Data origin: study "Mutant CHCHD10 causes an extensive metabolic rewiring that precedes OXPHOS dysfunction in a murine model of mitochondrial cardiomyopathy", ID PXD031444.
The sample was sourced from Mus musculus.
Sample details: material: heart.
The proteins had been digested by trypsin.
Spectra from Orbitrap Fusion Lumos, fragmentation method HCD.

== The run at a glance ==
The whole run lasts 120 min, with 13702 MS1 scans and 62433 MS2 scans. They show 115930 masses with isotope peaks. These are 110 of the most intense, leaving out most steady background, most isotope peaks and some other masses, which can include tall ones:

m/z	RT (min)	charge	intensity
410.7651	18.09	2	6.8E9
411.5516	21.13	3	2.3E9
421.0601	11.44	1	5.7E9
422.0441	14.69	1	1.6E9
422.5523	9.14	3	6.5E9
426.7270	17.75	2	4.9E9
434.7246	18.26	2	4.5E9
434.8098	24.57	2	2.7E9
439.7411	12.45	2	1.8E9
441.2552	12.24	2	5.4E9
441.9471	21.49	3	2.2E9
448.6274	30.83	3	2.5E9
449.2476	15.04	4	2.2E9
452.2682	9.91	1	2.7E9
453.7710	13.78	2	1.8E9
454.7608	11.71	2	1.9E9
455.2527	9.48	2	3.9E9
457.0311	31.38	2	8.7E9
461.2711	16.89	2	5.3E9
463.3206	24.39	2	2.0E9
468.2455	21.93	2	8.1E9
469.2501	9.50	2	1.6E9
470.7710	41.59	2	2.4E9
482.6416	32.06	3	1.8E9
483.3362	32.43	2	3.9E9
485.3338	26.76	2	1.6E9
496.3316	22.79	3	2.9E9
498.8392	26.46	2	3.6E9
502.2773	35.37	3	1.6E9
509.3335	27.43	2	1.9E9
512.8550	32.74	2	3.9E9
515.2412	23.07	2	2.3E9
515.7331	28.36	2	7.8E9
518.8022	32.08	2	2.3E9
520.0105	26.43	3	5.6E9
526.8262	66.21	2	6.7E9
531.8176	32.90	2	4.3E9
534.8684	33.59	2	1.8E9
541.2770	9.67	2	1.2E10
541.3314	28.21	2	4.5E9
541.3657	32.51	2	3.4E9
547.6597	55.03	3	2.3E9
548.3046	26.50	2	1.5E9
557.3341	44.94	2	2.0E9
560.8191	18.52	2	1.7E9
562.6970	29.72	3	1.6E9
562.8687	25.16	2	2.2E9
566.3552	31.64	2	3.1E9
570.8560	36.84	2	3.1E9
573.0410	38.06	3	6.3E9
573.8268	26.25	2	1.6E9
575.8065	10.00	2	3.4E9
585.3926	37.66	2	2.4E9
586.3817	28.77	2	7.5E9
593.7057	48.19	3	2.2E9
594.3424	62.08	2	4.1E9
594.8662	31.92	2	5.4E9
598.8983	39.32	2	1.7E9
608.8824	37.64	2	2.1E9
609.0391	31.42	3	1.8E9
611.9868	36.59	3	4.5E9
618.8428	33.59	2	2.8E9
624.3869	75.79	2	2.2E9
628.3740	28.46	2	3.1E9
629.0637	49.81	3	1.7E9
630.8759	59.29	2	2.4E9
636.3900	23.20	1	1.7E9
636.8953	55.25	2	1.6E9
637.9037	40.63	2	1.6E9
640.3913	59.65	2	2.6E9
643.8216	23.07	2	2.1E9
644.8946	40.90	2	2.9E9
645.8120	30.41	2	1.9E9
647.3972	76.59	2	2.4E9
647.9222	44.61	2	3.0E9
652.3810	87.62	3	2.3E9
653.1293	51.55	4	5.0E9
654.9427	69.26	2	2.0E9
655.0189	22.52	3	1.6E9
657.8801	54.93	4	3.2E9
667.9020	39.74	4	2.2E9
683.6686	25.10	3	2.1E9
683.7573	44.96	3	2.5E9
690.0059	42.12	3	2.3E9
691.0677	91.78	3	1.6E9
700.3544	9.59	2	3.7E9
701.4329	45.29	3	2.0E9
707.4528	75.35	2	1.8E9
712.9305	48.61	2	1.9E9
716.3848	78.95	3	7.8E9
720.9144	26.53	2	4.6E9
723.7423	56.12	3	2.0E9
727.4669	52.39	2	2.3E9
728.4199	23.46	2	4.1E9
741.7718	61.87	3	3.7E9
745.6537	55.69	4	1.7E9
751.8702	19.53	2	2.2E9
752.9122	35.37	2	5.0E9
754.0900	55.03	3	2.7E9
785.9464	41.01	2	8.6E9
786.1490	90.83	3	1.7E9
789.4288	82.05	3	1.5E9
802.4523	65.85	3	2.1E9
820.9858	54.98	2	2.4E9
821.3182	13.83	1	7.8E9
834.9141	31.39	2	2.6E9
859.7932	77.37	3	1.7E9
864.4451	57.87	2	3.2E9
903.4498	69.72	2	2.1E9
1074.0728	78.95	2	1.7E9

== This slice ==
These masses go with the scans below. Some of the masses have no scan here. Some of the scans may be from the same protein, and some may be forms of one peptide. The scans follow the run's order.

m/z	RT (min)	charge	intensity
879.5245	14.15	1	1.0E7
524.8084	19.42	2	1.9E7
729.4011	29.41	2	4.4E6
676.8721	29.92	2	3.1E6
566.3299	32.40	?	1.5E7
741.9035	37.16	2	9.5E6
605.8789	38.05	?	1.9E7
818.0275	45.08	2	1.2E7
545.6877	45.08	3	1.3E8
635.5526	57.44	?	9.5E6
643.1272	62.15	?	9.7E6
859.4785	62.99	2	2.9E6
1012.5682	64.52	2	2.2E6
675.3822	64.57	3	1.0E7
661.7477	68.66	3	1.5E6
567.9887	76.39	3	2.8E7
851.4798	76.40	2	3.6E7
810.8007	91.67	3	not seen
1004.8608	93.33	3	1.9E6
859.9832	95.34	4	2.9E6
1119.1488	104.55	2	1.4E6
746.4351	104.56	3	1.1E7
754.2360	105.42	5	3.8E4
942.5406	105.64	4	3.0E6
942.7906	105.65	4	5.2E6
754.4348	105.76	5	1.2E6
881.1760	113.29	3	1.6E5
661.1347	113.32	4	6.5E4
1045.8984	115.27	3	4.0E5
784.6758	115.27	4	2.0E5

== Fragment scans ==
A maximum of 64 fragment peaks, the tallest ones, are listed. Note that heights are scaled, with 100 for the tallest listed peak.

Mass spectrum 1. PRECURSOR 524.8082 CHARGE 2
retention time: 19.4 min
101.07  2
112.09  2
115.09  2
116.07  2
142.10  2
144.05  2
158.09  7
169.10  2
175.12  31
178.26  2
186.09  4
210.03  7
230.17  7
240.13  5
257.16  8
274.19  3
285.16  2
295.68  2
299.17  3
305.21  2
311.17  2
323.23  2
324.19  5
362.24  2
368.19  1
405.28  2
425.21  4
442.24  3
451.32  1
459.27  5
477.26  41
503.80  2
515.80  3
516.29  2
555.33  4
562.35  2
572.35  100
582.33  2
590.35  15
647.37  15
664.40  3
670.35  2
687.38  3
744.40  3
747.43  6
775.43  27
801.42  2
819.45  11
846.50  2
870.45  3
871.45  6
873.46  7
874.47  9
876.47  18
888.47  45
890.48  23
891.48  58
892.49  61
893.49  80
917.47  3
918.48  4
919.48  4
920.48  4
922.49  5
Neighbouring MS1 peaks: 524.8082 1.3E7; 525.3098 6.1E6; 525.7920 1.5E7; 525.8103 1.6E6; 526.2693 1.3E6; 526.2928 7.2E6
First choice: (+304.21)-GDIGQVR - 0.98
Protein: Leucine-rich PPR motif-containing protein, mitochondrial (Lrpprc, Q6PB66)
Interpreted peaks: 101.07 -> imm Q, 112.09 -> imm R-NH3, 158.09 -> y1-NH3, 175.12 -> y1, 257.16 -> y2-NH3, 274.19 -> y2, 285.16 -> int. GQV, 299.17 -> int. IGQ, 305.21 -> intact tag, 362.24 -> b1, 442.24 -> y4-NH3, 459.27 -> y4, 477.26 -> b2, 515.80 -> prec-H2O++, 516.29 -> prec-NH3++, 555.33 -> y5-NH3, 562.35 -> a3, 572.35 -> y5, 590.35 -> b3, 647.37 -> b4, 670.35 -> y6-NH3, 687.38 -> y6, 747.43 -> a5, 775.43 -> b5

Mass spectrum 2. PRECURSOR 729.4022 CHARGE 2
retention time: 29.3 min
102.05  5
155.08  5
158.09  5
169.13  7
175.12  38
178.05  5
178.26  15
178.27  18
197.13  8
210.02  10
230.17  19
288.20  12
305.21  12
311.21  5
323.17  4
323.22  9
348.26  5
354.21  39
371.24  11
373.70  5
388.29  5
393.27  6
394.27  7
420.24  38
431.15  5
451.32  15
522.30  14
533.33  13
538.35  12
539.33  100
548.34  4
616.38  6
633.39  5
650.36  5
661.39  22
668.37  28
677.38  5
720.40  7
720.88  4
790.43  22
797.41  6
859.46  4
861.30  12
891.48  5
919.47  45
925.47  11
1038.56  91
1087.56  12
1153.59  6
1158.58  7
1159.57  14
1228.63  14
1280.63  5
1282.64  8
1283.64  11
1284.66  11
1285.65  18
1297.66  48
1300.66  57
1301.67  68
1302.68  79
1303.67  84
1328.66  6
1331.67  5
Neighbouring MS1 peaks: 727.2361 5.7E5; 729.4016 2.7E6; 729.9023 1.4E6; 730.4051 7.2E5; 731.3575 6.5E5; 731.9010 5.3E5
First choice: (+304.21)-DLQEEPAPVR - 0.99
Protein: Leucine-rich PPR motif-containing protein, mitochondrial (Lrpprc, Q6PB66)
Interpreted peaks: 102.05 -> imm E, 158.09 -> y1-NH3, 169.13 -> int. PV-CO, 175.12 -> y1, 197.13 -> int. PV, 305.21 -> intact tag, 354.21 -> y3-NH3, 371.24 -> y3, 420.24 -> b1, 522.30 -> y5-NH3, 533.33 -> b2, 539.33 -> y5, 633.39 -> a3, 650.36 -> y6-H2O, 661.39 -> b3, 668.37 -> y6, 720.40 -> prec-H2O++, 720.88 -> prec-NH3++, 790.43 -> b4, 797.41 -> y7, 891.48 -> a5, 919.47 -> b5, 925.47 -> y8, 1038.56 -> y9, 1087.56 -> b7

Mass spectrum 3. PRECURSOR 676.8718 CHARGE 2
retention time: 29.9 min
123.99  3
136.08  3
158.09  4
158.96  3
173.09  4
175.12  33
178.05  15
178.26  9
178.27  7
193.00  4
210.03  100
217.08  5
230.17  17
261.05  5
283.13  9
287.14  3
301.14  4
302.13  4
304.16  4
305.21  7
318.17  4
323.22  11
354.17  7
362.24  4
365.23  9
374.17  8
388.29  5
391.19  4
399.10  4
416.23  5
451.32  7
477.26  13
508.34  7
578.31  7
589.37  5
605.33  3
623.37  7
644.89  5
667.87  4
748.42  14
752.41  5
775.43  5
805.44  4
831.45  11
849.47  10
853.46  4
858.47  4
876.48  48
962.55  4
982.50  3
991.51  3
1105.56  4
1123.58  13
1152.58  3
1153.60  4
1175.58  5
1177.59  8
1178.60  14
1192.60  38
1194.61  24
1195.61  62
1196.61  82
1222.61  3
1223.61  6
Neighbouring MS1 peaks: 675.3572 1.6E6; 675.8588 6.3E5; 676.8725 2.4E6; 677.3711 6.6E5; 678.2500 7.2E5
First choice: (+304.21)-GDTVATLSER - 0.99
Protein: Trifunctional purine biosynthetic protein adenosine-3 (Gart, Q64737)
Interpreted peaks: 158.09 -> y1-NH3, 175.12 -> y1, 287.14 -> y2-NH3, 304.16 -> y2, 305.21 -> intact tag, 362.24 -> b1, 374.17 -> y3-NH3, 391.19 -> y3, 477.26 -> b2, 578.31 -> b3, 605.33 -> y5, 667.87 -> prec-H2O++, 748.42 -> b5, 775.43 -> y7, 831.45 -> b6-H2O, 849.47 -> b6, 858.47 -> y8-H2O, 876.48 -> y8, 962.55 -> b7, 991.51 -> y9

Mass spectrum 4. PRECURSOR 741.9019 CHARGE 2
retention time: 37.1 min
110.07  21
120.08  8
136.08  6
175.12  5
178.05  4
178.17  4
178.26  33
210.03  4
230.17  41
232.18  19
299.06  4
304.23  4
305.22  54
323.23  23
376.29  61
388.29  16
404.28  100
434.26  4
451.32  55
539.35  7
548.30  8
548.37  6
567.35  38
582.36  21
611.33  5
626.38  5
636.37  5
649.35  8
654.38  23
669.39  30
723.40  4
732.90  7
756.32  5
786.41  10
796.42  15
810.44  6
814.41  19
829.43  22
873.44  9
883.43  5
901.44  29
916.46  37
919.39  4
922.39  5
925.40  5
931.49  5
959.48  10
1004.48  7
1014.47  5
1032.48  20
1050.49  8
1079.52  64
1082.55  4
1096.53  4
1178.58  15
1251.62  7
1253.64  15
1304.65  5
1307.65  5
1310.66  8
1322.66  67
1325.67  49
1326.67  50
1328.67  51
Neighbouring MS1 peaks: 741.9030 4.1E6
First choice: (+304.21)-VYSC(+57.02)SMK(+304.21) - 0.99
Protein: Leucine-rich PPR motif-containing protein, mitochondrial (Lrpprc, Q6PB66)
Interpreted peaks: 136.08 -> imm Y, 305.22 -> intact tag, 376.29 -> a1, 404.28 -> b1, 451.32 -> y1, 539.35 -> a2, 567.35 -> b2, 582.36 -> y2, 626.38 -> a3, 636.37 -> b3-H2O, 654.38 -> b3, 669.39 -> y3, 732.90 -> prec-H2O++, 786.41 -> a4, 814.41 -> b4, 829.43 -> y4, 873.44 -> a5, 883.43 -> b5-H2O, 901.44 -> b5, 916.46 -> y5, 1014.47 -> b6-H2O, 1032.48 -> b6, 1079.52 -> y6

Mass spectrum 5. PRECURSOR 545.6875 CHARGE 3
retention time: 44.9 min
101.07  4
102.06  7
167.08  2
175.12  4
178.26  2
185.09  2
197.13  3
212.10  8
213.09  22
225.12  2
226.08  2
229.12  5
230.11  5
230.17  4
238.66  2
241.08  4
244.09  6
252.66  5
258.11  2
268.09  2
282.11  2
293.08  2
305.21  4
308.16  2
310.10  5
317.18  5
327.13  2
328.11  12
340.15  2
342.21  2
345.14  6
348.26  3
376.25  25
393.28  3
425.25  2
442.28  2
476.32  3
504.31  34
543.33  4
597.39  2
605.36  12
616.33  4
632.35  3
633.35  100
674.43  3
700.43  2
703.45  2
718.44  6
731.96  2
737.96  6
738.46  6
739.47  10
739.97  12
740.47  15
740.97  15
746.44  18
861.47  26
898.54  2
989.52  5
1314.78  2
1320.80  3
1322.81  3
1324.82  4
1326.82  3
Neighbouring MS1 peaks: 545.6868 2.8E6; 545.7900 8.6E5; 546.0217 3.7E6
First choice: (+304.21)-K(+304.21)IIETPGIR - 0.90
Protein: Leucine-rich PPR motif-containing protein, mitochondrial (Lrpprc, Q6PB66)
Interpreted peaks: 102.06 -> imm E, 175.12 -> y1, 305.21 -> intact tag, 425.25 -> y4-NH3, 442.28 -> y4, 543.33 -> y5, 597.39 -> b5++, 674.43 -> b7++, 898.54 -> y8

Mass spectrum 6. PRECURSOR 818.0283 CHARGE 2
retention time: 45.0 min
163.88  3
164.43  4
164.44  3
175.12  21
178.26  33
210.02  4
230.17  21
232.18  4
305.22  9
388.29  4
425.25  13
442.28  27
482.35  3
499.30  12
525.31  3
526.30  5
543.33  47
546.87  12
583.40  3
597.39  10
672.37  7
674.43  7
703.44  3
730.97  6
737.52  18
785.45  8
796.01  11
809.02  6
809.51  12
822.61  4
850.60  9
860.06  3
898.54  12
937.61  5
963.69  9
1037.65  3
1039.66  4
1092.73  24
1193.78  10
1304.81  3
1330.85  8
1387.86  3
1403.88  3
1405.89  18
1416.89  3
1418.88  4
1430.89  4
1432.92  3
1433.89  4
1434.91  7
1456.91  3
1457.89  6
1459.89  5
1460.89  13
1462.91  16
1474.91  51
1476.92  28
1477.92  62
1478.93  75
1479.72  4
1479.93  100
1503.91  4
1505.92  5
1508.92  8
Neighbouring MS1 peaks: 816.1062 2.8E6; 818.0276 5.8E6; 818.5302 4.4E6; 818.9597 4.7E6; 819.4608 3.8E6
Same neutral mass as scan 5, at another charge and at about the same time. Recurring here: scan 5's b5++, b7++, y1, y4, y5 and y8.
First choice: (+304.21)-K(+304.21)IIETPGIR - 0.99
Protein: Leucine-rich PPR motif-containing protein, mitochondrial (Lrpprc, Q6PB66)
Interpreted peaks: 175.12 -> y1, 305.22 -> intact tag, 425.25 -> y4-NH3, 442.28 -> y4, 525.31 -> y5-H2O, 526.30 -> y5-NH3, 543.33 -> y5, 546.87 -> b4++, 597.39 -> b5++, 672.37 -> y6, 674.43 -> b7++, 730.97 -> b8++, 737.52 -> b1, 785.45 -> y7, 809.02 -> prec-H2O++, 809.51 -> prec-NH3++, 822.61 -> a2, 850.60 -> b2, 898.54 -> y8, 963.69 -> b3, 1092.73 -> b4, 1193.78 -> b5

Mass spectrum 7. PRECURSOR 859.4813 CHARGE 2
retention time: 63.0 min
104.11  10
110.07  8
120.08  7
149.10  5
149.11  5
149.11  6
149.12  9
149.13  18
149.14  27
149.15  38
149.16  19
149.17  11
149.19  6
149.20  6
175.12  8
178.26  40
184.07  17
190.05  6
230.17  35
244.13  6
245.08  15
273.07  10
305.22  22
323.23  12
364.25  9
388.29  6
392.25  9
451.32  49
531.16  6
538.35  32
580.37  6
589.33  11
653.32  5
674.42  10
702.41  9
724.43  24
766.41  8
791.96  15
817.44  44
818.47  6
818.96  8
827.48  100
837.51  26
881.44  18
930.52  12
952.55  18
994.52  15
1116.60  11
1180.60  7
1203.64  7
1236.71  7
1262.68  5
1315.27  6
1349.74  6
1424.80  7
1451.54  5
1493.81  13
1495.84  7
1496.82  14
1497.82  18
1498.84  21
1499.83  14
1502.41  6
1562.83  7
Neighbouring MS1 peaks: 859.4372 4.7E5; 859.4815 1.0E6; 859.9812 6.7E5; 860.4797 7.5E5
First choice: (+304.21)-SM(+15.99)NIDLWSK(+304.21) - 0.99
Protein: Leucine-rich PPR motif-containing protein, mitochondrial (Lrpprc, Q6PB66)
Interpreted peaks: 305.22 -> intact tag, 364.25 -> a1, 392.25 -> b1, 451.32 -> y1, 538.35 -> y2, 589.33 -> b3-CH4SO, 653.32 -> b3, 702.41 -> b4-CH4SO, 724.43 -> y3, 766.41 -> b4, 817.44 -> b5-CH4SO, 827.48 -> prec-CH4SO++, 837.51 -> y4, 881.44 -> b5, 930.52 -> b6-CH4SO, 952.55 -> y5, 994.52 -> b6, 1116.60 -> b7-CH4SO, 1180.60 -> b7, 1203.64 -> b8-CH4SO

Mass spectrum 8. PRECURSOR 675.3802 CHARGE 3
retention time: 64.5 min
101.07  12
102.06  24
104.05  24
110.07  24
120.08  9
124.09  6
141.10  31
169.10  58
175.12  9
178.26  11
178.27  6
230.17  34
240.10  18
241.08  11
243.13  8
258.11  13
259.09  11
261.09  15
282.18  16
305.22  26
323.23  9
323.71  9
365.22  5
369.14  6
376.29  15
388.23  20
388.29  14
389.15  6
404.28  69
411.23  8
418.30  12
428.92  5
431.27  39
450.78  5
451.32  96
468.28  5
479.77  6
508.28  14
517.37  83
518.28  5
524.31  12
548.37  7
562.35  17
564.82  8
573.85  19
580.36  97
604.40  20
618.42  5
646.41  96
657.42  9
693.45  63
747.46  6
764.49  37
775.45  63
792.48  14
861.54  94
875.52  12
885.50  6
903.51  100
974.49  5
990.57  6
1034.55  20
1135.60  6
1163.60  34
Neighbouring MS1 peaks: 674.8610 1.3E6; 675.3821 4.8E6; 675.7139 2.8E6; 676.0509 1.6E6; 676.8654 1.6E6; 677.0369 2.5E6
First choice: (+304.21)-VIEEQMEPALEK(+304.21) - 0.99
Protein: Leucine-rich PPR motif-containing protein, mitochondrial (Lrpprc, Q6PB66)
Interpreted peaks: 101.07 -> imm Q, 102.06 -> imm E, 104.05 -> imm M, 141.10 -> int. PA-CO, 169.10 -> int. PA, 240.10 -> int. EQ-H2O, 241.08 -> int. EE-H2O, 243.13 -> int. IE, 258.11 -> int. EQ, 259.09 -> int. EE, 261.09 -> int. ME, 282.18 -> int. PAL, 305.22 -> intact tag, 376.29 -> a1, 389.15 -> int. EQM, 404.28 -> b1, 411.23 -> int. EPAL, 431.27 -> y5++, 451.32 -> y1, 517.37 -> b2, 562.35 -> y2-H2O, 580.36 -> y2, 618.42 -> a3, 646.41 -> b3, 693.45 -> y3, 747.46 -> y4-NH3, 764.49 -> y4, 775.45 -> b4, 861.54 -> y5, 875.52 -> a5, 885.50 -> b5-H2O, 903.51 -> b5, 1034.55 -> b6, 1135.60 -> a7, 1163.60 -> b7

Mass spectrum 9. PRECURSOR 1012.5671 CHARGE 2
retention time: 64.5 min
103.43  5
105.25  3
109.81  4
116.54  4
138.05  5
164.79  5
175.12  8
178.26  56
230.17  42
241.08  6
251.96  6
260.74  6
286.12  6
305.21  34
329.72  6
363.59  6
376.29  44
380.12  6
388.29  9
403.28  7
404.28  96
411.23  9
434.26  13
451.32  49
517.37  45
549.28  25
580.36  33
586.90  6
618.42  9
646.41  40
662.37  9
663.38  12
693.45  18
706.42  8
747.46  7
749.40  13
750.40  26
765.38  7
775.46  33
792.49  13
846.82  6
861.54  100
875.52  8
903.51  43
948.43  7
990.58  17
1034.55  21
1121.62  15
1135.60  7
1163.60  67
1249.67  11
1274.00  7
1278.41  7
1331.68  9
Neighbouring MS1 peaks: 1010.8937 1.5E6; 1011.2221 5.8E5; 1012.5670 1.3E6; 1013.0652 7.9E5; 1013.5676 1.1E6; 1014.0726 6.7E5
Same neutral mass as scan 8, at another charge and at about the same time. The peaks in common include that scan's b4, b5, b6, b7, y1, y2, y3 and y5.
First choice: (+304.21)-VIEEQMEPALEK(+304.21) - 0.99
Protein: Leucine-rich PPR motif-containing protein, mitochondrial (Lrpprc, Q6PB66)
Interpreted peaks: 305.21 -> intact tag, 376.29 -> a1, 404.28 -> b1, 411.23 -> int. EPAL, 451.32 -> y1, 517.37 -> b2, 580.36 -> y2, 618.42 -> a3, 646.41 -> b3, 693.45 -> y3, 747.46 -> y4-NH3, 775.46 -> b4, 861.54 -> y5, 875.52 -> a5, 903.51 -> b5, 990.58 -> y6, 1034.55 -> b6, 1121.62 -> y7, 1135.60 -> a7, 1163.60 -> b7, 1331.68 -> b9

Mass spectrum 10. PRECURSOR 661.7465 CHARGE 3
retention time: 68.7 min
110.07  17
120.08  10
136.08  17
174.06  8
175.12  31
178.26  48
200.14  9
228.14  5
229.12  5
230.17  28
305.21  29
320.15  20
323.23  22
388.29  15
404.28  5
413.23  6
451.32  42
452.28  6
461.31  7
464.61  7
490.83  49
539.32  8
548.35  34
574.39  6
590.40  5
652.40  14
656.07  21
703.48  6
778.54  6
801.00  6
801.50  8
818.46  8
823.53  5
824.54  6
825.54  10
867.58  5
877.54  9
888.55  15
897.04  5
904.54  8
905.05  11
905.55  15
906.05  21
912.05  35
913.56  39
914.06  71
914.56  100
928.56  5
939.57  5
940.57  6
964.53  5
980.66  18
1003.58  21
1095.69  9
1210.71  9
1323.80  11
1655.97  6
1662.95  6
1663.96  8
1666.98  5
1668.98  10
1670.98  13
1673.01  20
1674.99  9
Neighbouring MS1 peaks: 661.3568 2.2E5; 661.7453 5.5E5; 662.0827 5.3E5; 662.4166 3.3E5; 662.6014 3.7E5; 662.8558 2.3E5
First choice: NLK(+304.21)LDDLFLK(+304.21)R - 0.99
Protein: Leucine-rich PPR motif-containing protein, mitochondrial (Lrpprc, Q6PB66)
Interpreted peaks: 120.08 -> imm F, 175.12 -> y1, 200.14 -> a2, 228.14 -> b2, 305.21 -> intact tag, 490.83 -> y5++, 548.35 -> y6++, 590.40 -> y2-NH3, 656.07 -> prec-NH3+++, 703.48 -> y3-NH3, 867.58 -> y4, 888.55 -> b5, 980.66 -> y5, 1003.58 -> b6, 1095.69 -> y6, 1210.71 -> y7, 1323.80 -> y8

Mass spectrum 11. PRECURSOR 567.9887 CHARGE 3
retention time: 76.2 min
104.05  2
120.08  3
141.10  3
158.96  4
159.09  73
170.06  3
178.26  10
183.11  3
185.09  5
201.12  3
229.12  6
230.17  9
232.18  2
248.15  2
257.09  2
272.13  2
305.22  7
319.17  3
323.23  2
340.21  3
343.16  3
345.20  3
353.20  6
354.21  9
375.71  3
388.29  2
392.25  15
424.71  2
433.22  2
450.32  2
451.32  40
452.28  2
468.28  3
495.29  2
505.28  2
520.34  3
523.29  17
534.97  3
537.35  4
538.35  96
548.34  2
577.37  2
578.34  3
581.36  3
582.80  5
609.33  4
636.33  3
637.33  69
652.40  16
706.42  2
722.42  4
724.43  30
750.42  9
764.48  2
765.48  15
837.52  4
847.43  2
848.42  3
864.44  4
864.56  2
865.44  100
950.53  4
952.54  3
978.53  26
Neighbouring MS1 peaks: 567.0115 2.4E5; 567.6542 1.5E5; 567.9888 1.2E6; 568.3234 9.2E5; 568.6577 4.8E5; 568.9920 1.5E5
Against scan 7, this peptide measures about 16.00 Da lighter. The peaks in common include scan 7's b1, y1, y2, y3, y4 and y5. Shifted by that mass: that scan's b3 to 637.33, b4 to 750.42, b5 to 865.44, b6 to 978.53.
First choice: (+304.21)-SMNIDLWSK(+304.21) - 0.99
Protein: Leucine-rich PPR motif-containing protein, mitochondrial (Lrpprc, Q6PB66)
Interpreted peaks: 104.05 -> imm M, 159.09 -> imm W, 201.12 -> int. ID-CO, 229.12 -> int. ID, 305.22 -> intact tag, 343.16 -> int. NID, 354.21 -> y3-NH3++, 392.25 -> b1, 451.32 -> y1, 495.29 -> a2, 505.28 -> b2-H2O, 520.34 -> y2-H2O, 523.29 -> b2, 538.35 -> y2, 609.33 -> a3, 637.33 -> b3, 706.42 -> y3-H2O, 722.42 -> a4, 724.43 -> y3, 750.42 -> b4, 837.52 -> y4, 847.43 -> b5-H2O, 848.42 -> b5-NH3, 865.44 -> b5, 950.53 -> a6, 952.54 -> y5, 978.53 -> b6

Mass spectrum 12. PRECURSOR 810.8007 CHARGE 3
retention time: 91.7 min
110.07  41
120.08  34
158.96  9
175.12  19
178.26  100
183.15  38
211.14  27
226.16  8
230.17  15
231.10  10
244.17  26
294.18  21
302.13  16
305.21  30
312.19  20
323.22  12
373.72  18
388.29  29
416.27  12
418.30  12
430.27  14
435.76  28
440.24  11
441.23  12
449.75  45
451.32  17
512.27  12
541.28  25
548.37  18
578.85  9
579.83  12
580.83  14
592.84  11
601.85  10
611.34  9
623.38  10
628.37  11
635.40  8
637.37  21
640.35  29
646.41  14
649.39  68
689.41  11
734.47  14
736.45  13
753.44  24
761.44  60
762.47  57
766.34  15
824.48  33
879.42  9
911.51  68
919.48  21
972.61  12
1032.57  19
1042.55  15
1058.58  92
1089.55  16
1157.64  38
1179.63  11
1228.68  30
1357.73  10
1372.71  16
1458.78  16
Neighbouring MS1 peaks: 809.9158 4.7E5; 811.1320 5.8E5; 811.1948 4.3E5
First choice: TK(+304.21)DLPITEAVFSALVTGHAR - 0.90
Protein: Leucine-rich PPR motif-containing protein, mitochondrial (Lrpprc, Q6PB66)
Interpreted peaks: 110.07 -> imm H, 120.08 -> imm F, 175.12 -> y1, 183.15 -> int. LP-CO, 211.14 -> int. LP, 231.10 -> int. TE, 294.18 -> int. PIT-H2O, 302.13 -> int. TEA, 305.21 -> intact tag, 312.19 -> int. PIT, 430.27 -> b5++, 440.24 -> y4, 441.23 -> int. PITE, 512.27 -> int. PITEA, 541.28 -> y5, 592.84 -> b8-H2O++, 601.85 -> b8++, 611.34 -> int. PITEAV, 628.37 -> b9-H2O++, 637.37 -> b9++, 640.35 -> y6, 649.39 -> b3, 734.47 -> a4, 753.44 -> y7, 762.47 -> b4, 824.48 -> y8, 911.51 -> y9, 972.61 -> b6, 1058.58 -> y10, 1157.64 -> y11, 1228.68 -> y12, 1357.73 -> y13, 1458.78 -> y14

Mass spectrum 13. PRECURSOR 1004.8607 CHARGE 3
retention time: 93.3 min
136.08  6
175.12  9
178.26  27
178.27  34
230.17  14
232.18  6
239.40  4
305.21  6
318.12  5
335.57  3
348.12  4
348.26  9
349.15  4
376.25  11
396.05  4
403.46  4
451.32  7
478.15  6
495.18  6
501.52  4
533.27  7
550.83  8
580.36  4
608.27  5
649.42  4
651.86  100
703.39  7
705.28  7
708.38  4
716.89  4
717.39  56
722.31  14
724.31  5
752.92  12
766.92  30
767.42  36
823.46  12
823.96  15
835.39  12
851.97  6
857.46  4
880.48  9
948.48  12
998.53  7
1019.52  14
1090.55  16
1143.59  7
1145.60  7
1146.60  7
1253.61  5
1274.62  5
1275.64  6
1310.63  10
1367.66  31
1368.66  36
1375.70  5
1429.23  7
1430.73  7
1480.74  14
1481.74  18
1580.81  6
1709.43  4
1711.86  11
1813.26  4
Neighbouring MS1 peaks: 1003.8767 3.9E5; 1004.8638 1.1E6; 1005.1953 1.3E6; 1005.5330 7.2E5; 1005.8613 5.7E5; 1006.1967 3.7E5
First choice: (+304.21)-AK(+304.21)YESDMVIGGYAALINLC(+57.02)C(+57.02)R - 0.99
Protein: Leucine-rich PPR motif-containing protein, mitochondrial (Lrpprc, Q6PB66)
Interpreted peaks: 136.08 -> imm Y, 175.12 -> y1, 305.21 -> intact tag, 318.12 -> y2-NH3, 348.26 -> a1, 349.15 -> int. GGYA, 376.25 -> b1, 478.15 -> y3-NH3, 495.18 -> y3, 550.83 -> b4++, 608.27 -> y4, 651.86 -> b6++, 705.28 -> y5-NH3, 708.38 -> b7-H2O++, 717.39 -> b7++, 722.31 -> y5, 766.92 -> b8++, 767.42 -> b8++ isotope, 823.46 -> b9++, 823.96 -> b9++ isotope, 835.39 -> y6, 851.97 -> b10++, 880.48 -> b11++, 948.48 -> y7, 1019.52 -> y8, 1090.55 -> y9, 1253.61 -> y10, 1310.63 -> y11, 1367.66 -> y12, 1368.66 -> y12 isotope, 1480.74 -> y13, 1481.74 -> y13 isotope

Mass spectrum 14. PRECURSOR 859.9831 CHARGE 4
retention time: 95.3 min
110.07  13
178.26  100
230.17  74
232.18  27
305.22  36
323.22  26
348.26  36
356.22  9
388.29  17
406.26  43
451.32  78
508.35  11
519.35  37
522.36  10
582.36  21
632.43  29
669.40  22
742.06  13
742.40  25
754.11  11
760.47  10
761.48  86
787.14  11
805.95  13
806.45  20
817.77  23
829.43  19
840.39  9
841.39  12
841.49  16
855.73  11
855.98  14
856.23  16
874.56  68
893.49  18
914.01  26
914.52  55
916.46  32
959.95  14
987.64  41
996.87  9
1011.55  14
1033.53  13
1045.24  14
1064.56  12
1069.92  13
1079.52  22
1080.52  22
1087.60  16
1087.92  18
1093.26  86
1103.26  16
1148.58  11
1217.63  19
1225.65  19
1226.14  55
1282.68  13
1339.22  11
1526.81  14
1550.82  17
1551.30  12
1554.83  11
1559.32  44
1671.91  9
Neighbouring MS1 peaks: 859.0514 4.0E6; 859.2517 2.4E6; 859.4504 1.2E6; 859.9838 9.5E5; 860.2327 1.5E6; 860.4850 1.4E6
Relative to scan 4, this peptide measures about 1954.11 Da heavier. Shared peaks include that scan's y1, y2, y3, y4, y5 and y6.
First choice: (+304.21)-TLLELIPELRDNDK(+304.21)VYSC(+57.02)SMK(+304.21) - 0.99
Protein: Leucine-rich PPR motif-containing protein, mitochondrial (Lrpprc, Q6PB66)
Interpreted peaks: 305.22 -> intact tag, 356.22 -> int. LLE, 406.26 -> b1, 451.32 -> y1, 519.35 -> b2, 582.36 -> y2, 632.43 -> b3, 669.40 -> y3, 742.06 -> y13+++, 742.40 -> y13+++ isotope, 761.48 -> b4, 805.95 -> y8++, 806.45 -> y8++ isotope, 829.43 -> y4, 855.73 -> prec-NH3++++, 855.98 -> prec-NH3++++ isotope, 856.23 -> prec-NH3++++ 2nd isotope, 874.56 -> b5, 914.01 -> b13++, 914.52 -> b13++ isotope, 916.46 -> y5, 987.64 -> b6, 1079.52 -> y6, 1080.52 -> y6 isotope, 1225.65 -> y15++

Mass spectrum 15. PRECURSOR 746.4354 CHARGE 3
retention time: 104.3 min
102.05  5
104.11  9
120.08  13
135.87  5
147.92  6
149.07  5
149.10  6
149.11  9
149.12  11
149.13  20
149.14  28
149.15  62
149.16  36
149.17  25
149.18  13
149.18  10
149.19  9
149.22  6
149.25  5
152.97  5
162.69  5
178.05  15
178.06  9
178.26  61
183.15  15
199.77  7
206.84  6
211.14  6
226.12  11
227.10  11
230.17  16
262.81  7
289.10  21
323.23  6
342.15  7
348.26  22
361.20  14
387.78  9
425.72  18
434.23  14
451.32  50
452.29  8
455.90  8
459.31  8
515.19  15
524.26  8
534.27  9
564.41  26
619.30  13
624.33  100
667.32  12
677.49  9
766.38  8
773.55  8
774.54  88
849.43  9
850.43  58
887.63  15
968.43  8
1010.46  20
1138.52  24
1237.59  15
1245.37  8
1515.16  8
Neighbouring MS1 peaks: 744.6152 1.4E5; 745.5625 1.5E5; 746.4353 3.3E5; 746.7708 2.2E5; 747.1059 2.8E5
First choice: (+304.21)-FGDPEC(+57.02)QVILPLLK(+304.21) - 0.99
Protein: Trifunctional purine biosynthetic protein adenosine-3 (Gart, Q64737)
Interpreted peaks: 102.05 -> imm E, 120.08 -> imm F, 387.78 -> y4++, 451.32 -> y1, 452.29 -> b1, 515.19 -> int. PEC(+57.02)Q, 564.41 -> y2, 624.33 -> b3, 677.49 -> y3, 774.54 -> y4, 850.43 -> b5, 887.63 -> y5, 1010.46 -> b6, 1138.52 -> b7, 1237.59 -> b8

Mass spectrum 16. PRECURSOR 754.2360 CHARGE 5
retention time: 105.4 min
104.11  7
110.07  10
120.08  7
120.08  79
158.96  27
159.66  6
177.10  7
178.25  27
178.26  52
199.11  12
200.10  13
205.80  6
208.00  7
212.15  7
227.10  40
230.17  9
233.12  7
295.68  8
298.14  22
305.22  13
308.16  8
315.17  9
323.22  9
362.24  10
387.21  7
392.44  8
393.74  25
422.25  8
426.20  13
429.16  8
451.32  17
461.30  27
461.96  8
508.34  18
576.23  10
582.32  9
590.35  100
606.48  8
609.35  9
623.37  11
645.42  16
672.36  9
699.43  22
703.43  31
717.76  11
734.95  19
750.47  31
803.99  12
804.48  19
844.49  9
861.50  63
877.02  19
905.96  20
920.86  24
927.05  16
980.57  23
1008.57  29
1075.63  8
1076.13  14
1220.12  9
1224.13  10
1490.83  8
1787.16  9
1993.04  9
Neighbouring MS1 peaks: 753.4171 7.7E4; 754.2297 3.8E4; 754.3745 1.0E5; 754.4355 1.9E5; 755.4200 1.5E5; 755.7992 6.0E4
First choice: (+304.21)-GVEITGFPEAQALGLQVFHAGTALK(+304.21)DGK(+304.21) - 0.99
Protein: Trifunctional purine biosynthetic protein adenosine-3 (Gart, Q64737)
Interpreted peaks: 110.07 -> imm H, 120.08 -> imm F, 199.11 -> int. PE-CO, 200.10 -> int. AQ, 227.10 -> int. PE, 298.14 -> int. PEA, 305.22 -> intact tag, 362.24 -> b1, 426.20 -> int. PEAQ, 451.32 -> y1, 461.30 -> b2, 508.34 -> y2, 590.35 -> b3, 623.37 -> y3, 699.43 -> y8++, 703.43 -> b4, 734.95 -> y9++, 804.48 -> b5, 861.50 -> b6, 877.02 -> y11++, 980.57 -> a7, 1008.57 -> b7, 1075.63 -> y15++, 1076.13 -> y15++ isotope

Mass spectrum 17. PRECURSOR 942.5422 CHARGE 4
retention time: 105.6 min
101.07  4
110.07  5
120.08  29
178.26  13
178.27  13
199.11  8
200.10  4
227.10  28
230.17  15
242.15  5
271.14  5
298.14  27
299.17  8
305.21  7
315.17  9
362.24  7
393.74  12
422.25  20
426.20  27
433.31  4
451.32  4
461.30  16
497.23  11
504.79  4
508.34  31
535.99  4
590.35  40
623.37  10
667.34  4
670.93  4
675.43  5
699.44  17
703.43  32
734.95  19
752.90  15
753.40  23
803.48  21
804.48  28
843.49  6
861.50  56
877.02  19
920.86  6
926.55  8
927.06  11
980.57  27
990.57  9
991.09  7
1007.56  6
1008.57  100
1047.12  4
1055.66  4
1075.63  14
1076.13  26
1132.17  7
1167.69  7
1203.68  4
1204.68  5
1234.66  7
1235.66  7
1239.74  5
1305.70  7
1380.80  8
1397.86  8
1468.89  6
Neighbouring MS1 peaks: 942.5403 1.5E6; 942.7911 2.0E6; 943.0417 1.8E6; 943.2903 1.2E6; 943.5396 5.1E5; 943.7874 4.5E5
Same neutral mass as scan 16, in a different charge state and at about the same time. The peaks in common include that scan's b7, y1, y2, y3, y8++, y9++, y11++ and y15++.
First choice: (+304.21)-GVEITGFPEAQALGLQVFHAGTALK(+304.21)DGK(+304.21) - 0.99
Protein: Trifunctional purine biosynthetic protein adenosine-3 (Gart, Q64737)
Interpreted peaks: 101.07 -> imm Q, 110.07 -> imm H, 120.08 -> imm F, 199.11 -> int. PE-CO, 200.10 -> int. AQ, 227.10 -> int. PE, 242.15 -> int. LQ, 271.14 -> int. AQA, 298.14 -> int. PEA, 299.17 -> int. GLQ, 305.21 -> intact tag, 362.24 -> b1, 426.20 -> int. PEAQ, 433.31 -> a2, 451.32 -> y1, 461.30 -> b2, 497.23 -> int. PEAQA, 508.34 -> y2, 535.99 -> y10+++, 590.35 -> b3, 623.37 -> y3, 670.93 -> y7++, 675.43 -> a4, 699.44 -> y8++, 703.43 -> b4, 734.95 -> y9++, 803.48 -> y10++, 804.48 -> b5, 843.49 -> b6-H2O, 861.50 -> b6, 877.02 -> y11++, 926.55 -> y12++, 927.06 -> y12++ isotope, 980.57 -> a7, 990.57 -> y13++, 1008.57 -> b7, 1047.12 -> y14++, 1055.66 -> y4, 1075.63 -> y15++, 1076.13 -> y15++ isotope, 1132.17 -> y16++, 1167.69 -> y17++, 1234.66 -> b9, 1235.66 -> b9 isotope, 1305.70 -> b10, 1397.86 -> y8, 1468.89 -> y9

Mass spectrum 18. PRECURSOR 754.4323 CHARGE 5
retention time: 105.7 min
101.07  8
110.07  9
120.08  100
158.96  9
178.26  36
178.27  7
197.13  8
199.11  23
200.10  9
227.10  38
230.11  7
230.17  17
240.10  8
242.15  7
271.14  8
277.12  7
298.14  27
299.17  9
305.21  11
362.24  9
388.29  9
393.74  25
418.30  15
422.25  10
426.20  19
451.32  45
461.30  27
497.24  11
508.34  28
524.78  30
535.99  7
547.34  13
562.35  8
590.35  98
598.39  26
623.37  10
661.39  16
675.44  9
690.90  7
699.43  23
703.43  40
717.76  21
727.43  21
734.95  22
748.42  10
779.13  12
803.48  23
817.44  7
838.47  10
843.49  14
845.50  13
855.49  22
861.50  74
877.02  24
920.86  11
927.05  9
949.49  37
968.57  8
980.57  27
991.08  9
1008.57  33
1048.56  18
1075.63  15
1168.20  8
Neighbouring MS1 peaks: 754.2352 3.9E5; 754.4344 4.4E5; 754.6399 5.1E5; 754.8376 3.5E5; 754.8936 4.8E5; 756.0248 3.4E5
First choice: (+304.21)-GVEITGFPEAQALGLQVFHAGTALK(+304.21)DGK(+304.21) isolated at M+1 - 0.65; or (+304.21)-GVEITGFPEAQ(+0.98)ALGLQVFHAGTALK(+304.21)DGK(+304.21) - 0.10; or (+304.21)-GVEITGFPEAQALGLQ(+0.98)VFHAGTALK(+304.21)DGK(+304.21) - 0.10
Protein: Trifunctional purine biosynthetic protein adenosine-3 (Gart, Q64737)
Interpreted peaks (first sequence): 101.07 -> imm Q, 110.07 -> imm H, 120.08 -> imm F, 199.11 -> int. PE-CO, 200.10 -> int. AQ, 227.10 -> int. PE, 230.11 -> int. AGT, 242.15 -> int. LQ, 271.14 -> int. AQA, 298.14 -> int. PEA, 299.17 -> int. GLQ, 305.21 -> intact tag, 362.24 -> b1, 426.20 -> int. PEAQ, 451.32 -> y1, 461.30 -> b2, 497.24 -> int. PEAQA, 508.34 -> y2, 535.99 -> y10+++, 562.35 -> a3, 590.35 -> b3, 623.37 -> y3, 675.44 -> a4, 699.43 -> y8++, 703.43 -> b4, 734.95 -> y9++, 803.48 -> y10++, 843.49 -> b6-H2O, 861.50 -> b6, 877.02 -> y11++, 980.57 -> a7, 1008.57 -> b7, 1075.63 -> y15++

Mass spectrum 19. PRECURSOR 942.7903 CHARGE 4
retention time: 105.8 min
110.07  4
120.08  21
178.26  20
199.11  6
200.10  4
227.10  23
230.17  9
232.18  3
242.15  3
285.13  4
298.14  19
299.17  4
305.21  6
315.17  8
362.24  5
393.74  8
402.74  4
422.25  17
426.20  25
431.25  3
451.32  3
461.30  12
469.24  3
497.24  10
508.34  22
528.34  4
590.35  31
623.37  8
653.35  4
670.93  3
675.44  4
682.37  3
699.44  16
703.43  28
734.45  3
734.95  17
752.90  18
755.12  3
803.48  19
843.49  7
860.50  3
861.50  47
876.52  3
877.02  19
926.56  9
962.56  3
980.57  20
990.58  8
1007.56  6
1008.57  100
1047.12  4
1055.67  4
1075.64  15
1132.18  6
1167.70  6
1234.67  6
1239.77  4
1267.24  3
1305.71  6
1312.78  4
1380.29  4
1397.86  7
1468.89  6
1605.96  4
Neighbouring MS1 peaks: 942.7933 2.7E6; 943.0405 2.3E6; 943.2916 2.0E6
First choice: (+304.21)-GVEITGFPEAQALGLQVFHAGTALK(+304.21)DGK(+304.21) isolated at M+1 - 0.99
Protein: Trifunctional purine biosynthetic protein adenosine-3 (Gart, Q64737)
Interpreted peaks: 110.07 -> imm H, 120.08 -> imm F, 199.11 -> int. PE-CO, 200.10 -> int. AQ, 227.10 -> int. PE, 242.15 -> int. LQ, 285.13 -> int. FH, 298.14 -> int. PEA, 299.17 -> int. GLQ, 305.21 -> intact tag, 362.24 -> b1, 426.20 -> int. PEAQ, 451.32 -> y1, 461.30 -> b2, 497.24 -> int. PEAQA, 508.34 -> y2, 528.34 -> y4++, 590.35 -> b3, 623.37 -> y3, 670.93 -> y7++, 675.44 -> a4, 699.44 -> y8++, 703.43 -> b4, 734.95 -> y9++, 755.12 -> y16+++, 803.48 -> y10++, 843.49 -> b6-H2O, 861.50 -> b6, 877.02 -> y11++, 926.56 -> y12++, 980.57 -> a7, 990.58 -> y13++, 1008.57 -> b7, 1047.12 -> y14++, 1055.67 -> y4, 1075.64 -> y15++, 1132.18 -> y16++, 1167.70 -> y17++, 1234.67 -> b9, 1267.24 -> y19++, 1305.71 -> b10, 1380.29 -> y21++, 1397.86 -> y8, 1468.89 -> y9, 1605.96 -> y10

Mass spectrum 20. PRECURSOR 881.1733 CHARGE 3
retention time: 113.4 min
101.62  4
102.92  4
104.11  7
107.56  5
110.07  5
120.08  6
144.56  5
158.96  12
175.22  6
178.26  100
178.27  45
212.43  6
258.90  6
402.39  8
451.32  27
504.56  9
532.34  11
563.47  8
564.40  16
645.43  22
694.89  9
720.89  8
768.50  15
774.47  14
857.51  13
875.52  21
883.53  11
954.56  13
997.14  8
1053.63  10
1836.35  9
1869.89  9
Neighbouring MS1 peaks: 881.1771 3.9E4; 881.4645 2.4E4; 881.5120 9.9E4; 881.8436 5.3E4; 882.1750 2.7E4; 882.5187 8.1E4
First choice: (+304.21)-NLIETIQTNGSLVAN(+0.98)GFLK(+304.21) - 0.99
Protein: Trifunctional purine biosynthetic protein adenosine-3 (Gart, Q64737)
Interpreted peaks: 120.08 -> imm F, 451.32 -> y1, 532.34 -> b2, 564.40 -> y2, 645.43 -> b3, 768.50 -> y4, 774.47 -> b4, 857.51 -> b5-H2O, 875.52 -> b5, 883.53 -> y5, 954.56 -> y6, 1053.63 -> y7

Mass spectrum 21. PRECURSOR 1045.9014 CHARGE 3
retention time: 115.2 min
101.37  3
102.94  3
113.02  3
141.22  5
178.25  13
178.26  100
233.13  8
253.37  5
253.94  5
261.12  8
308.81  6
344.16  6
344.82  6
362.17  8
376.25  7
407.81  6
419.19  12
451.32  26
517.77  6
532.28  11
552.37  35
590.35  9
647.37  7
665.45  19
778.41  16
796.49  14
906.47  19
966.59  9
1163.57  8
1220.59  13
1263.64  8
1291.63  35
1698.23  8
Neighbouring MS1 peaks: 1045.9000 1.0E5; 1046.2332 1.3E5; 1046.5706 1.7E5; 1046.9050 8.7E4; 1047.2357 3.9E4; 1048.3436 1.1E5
First choice: (+304.21)-AVDGMQQEGAPYTGILYAGIMLTK(+304.21) - 0.99
Protein: Trifunctional purine biosynthetic protein adenosine-3 (Gart, Q64737)
Interpreted peaks: 233.13 -> int. PY-CO, 261.12 -> int. PY, 344.16 -> int. PYT-H2O, 362.17 -> int. PYT, 376.25 -> b1, 419.19 -> int. PYTG, 451.32 -> y1, 532.28 -> int. PYTGI, 552.37 -> y2, 590.35 -> b3, 647.37 -> b4, 665.45 -> y3, 778.41 -> b5, 796.49 -> y4, 906.47 -> b6, 966.59 -> y6, 1163.57 -> b8, 1220.59 -> b9, 1263.64 -> a10, 1291.63 -> b10

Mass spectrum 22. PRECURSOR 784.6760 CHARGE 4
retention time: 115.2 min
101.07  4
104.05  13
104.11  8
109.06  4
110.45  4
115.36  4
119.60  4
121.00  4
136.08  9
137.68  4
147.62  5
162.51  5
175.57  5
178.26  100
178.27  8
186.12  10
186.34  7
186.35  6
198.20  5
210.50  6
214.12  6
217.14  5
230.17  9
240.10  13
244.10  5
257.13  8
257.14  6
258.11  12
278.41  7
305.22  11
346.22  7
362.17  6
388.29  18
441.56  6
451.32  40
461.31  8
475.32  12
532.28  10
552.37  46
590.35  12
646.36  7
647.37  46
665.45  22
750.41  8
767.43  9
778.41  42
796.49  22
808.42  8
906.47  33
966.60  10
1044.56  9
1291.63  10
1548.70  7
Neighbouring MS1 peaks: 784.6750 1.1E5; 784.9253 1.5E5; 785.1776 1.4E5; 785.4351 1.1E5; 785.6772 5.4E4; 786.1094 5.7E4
The same neutral mass as scan 21, in a different charge state and at about the same time. Recurring here: scan 21's b5, b6, b10, y1, y2, y3, y4 and y6.
First choice: (+304.21)-AVDGMQQEGAPYTGILYAGIMLTK(+304.21) - 0.90
Protein: Trifunctional purine biosynthetic protein adenosine-3 (Gart, Q64737)
Interpreted peaks: 101.07 -> imm Q, 104.05 -> imm M, 136.08 -> imm Y, 240.10 -> int. QE-H2O, 257.13 -> int. QQ, 258.11 -> int. QE, 305.22 -> intact tag, 362.17 -> int. PYT, 451.32 -> y1, 475.32 -> b2, 532.28 -> int. PYTGI, 552.37 -> y2, 590.35 -> b3, 647.37 -> b4, 665.45 -> y3, 750.41 -> a5, 778.41 -> b5, 796.49 -> y4, 906.47 -> b6, 966.60 -> y6, 1291.63 -> b10

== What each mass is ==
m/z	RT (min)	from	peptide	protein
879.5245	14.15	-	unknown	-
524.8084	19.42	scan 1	(+304.21)-GDIGQVR	Lrpprc
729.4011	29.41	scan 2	(+304.21)-DLQEEPAPVR	Lrpprc
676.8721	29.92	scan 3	(+304.21)-GDTVATLSER	Gart
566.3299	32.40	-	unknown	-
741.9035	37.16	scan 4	(+304.21)-VYSC(+57.02)SMK(+304.21)	Lrpprc
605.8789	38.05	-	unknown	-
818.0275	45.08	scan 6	(+304.21)-K(+304.21)IIETPGIR	Lrpprc
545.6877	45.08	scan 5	(+304.21)-K(+304.21)IIETPGIR	Lrpprc
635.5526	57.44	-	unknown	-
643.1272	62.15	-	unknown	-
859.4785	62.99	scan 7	(+304.21)-SM(+15.99)NIDLWSK(+304.21)	Lrpprc
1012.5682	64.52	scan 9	(+304.21)-VIEEQMEPALEK(+304.21)	Lrpprc
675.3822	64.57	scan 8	(+304.21)-VIEEQMEPALEK(+304.21)	Lrpprc
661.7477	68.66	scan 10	NLK(+304.21)LDDLFLK(+304.21)R	Lrpprc
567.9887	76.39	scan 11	(+304.21)-SMNIDLWSK(+304.21)	Lrpprc
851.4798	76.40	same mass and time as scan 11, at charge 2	(+304.21)-SMNIDLWSK(+304.21)	Lrpprc
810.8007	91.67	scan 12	TK(+304.21)DLPITEAVFSALVTGHAR	Lrpprc
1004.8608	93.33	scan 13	(+304.21)-AK(+304.21)YESDMVIGGYAALINLC(+57.02)C(+57.02)R	Lrpprc
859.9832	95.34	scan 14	(+304.21)-TLLELIPELRDNDK(+304.21)VYSC(+57.02)SMK(+304.21)	Lrpprc
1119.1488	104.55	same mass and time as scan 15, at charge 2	(+304.21)-FGDPEC(+57.02)QVILPLLK(+304.21)	Gart
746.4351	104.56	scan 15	(+304.21)-FGDPEC(+57.02)QVILPLLK(+304.21)	Gart
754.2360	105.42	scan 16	(+304.21)-GVEITGFPEAQALGLQVFHAGTALK(+304.21)DGK(+304.21)	Gart
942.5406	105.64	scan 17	(+304.21)-GVEITGFPEAQALGLQVFHAGTALK(+304.21)DGK(+304.21)	Gart
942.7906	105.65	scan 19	(+304.21)-GVEITGFPEAQALGLQVFHAGTALK(+304.21)DGK(+304.21) isolated at M+1	Gart
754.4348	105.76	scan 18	(+304.21)-GVEITGFPEAQALGLQVFHAGTALK(+304.21)DGK(+304.21) isolated at M+1 (modification uncertain)	Gart
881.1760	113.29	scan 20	(+304.21)-NLIETIQTNGSLVAN(+0.98)GFLK(+304.21)	Gart
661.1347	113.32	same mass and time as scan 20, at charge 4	(+304.21)-NLIETIQTNGSLVAN(+0.98)GFLK(+304.21)	Gart
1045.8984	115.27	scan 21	(+304.21)-AVDGMQQEGAPYTGILYAGIMLTK(+304.21)	Gart
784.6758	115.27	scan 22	(+304.21)-AVDGMQQEGAPYTGILYAGIMLTK(+304.21)	Gart

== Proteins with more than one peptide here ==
- Scans 1, 2, 4, 5, 6, 7, 8, 9, 10, 11, 12, 13 and 14: 10 peptides of Leucine-rich PPR motif-containing protein, mitochondrial (Lrpprc, Q6PB66). These scans cover residues 67-76, 224-243, 280-286, 550-558, 702-722, 908-916, 1223-1234, 1304-1324 and 1346-1356 of its 1392 residues.
- Scans 3, 15, 16, 17, 18, 19, 20, 21 and 22: 5 peptides of Trifunctional purine biosynthetic protein adenosine-3 (Gart, Q64737). These scans cover residues 258-281, 293-306, 351-378, 780-798 and 966-975 of its 1010 residues.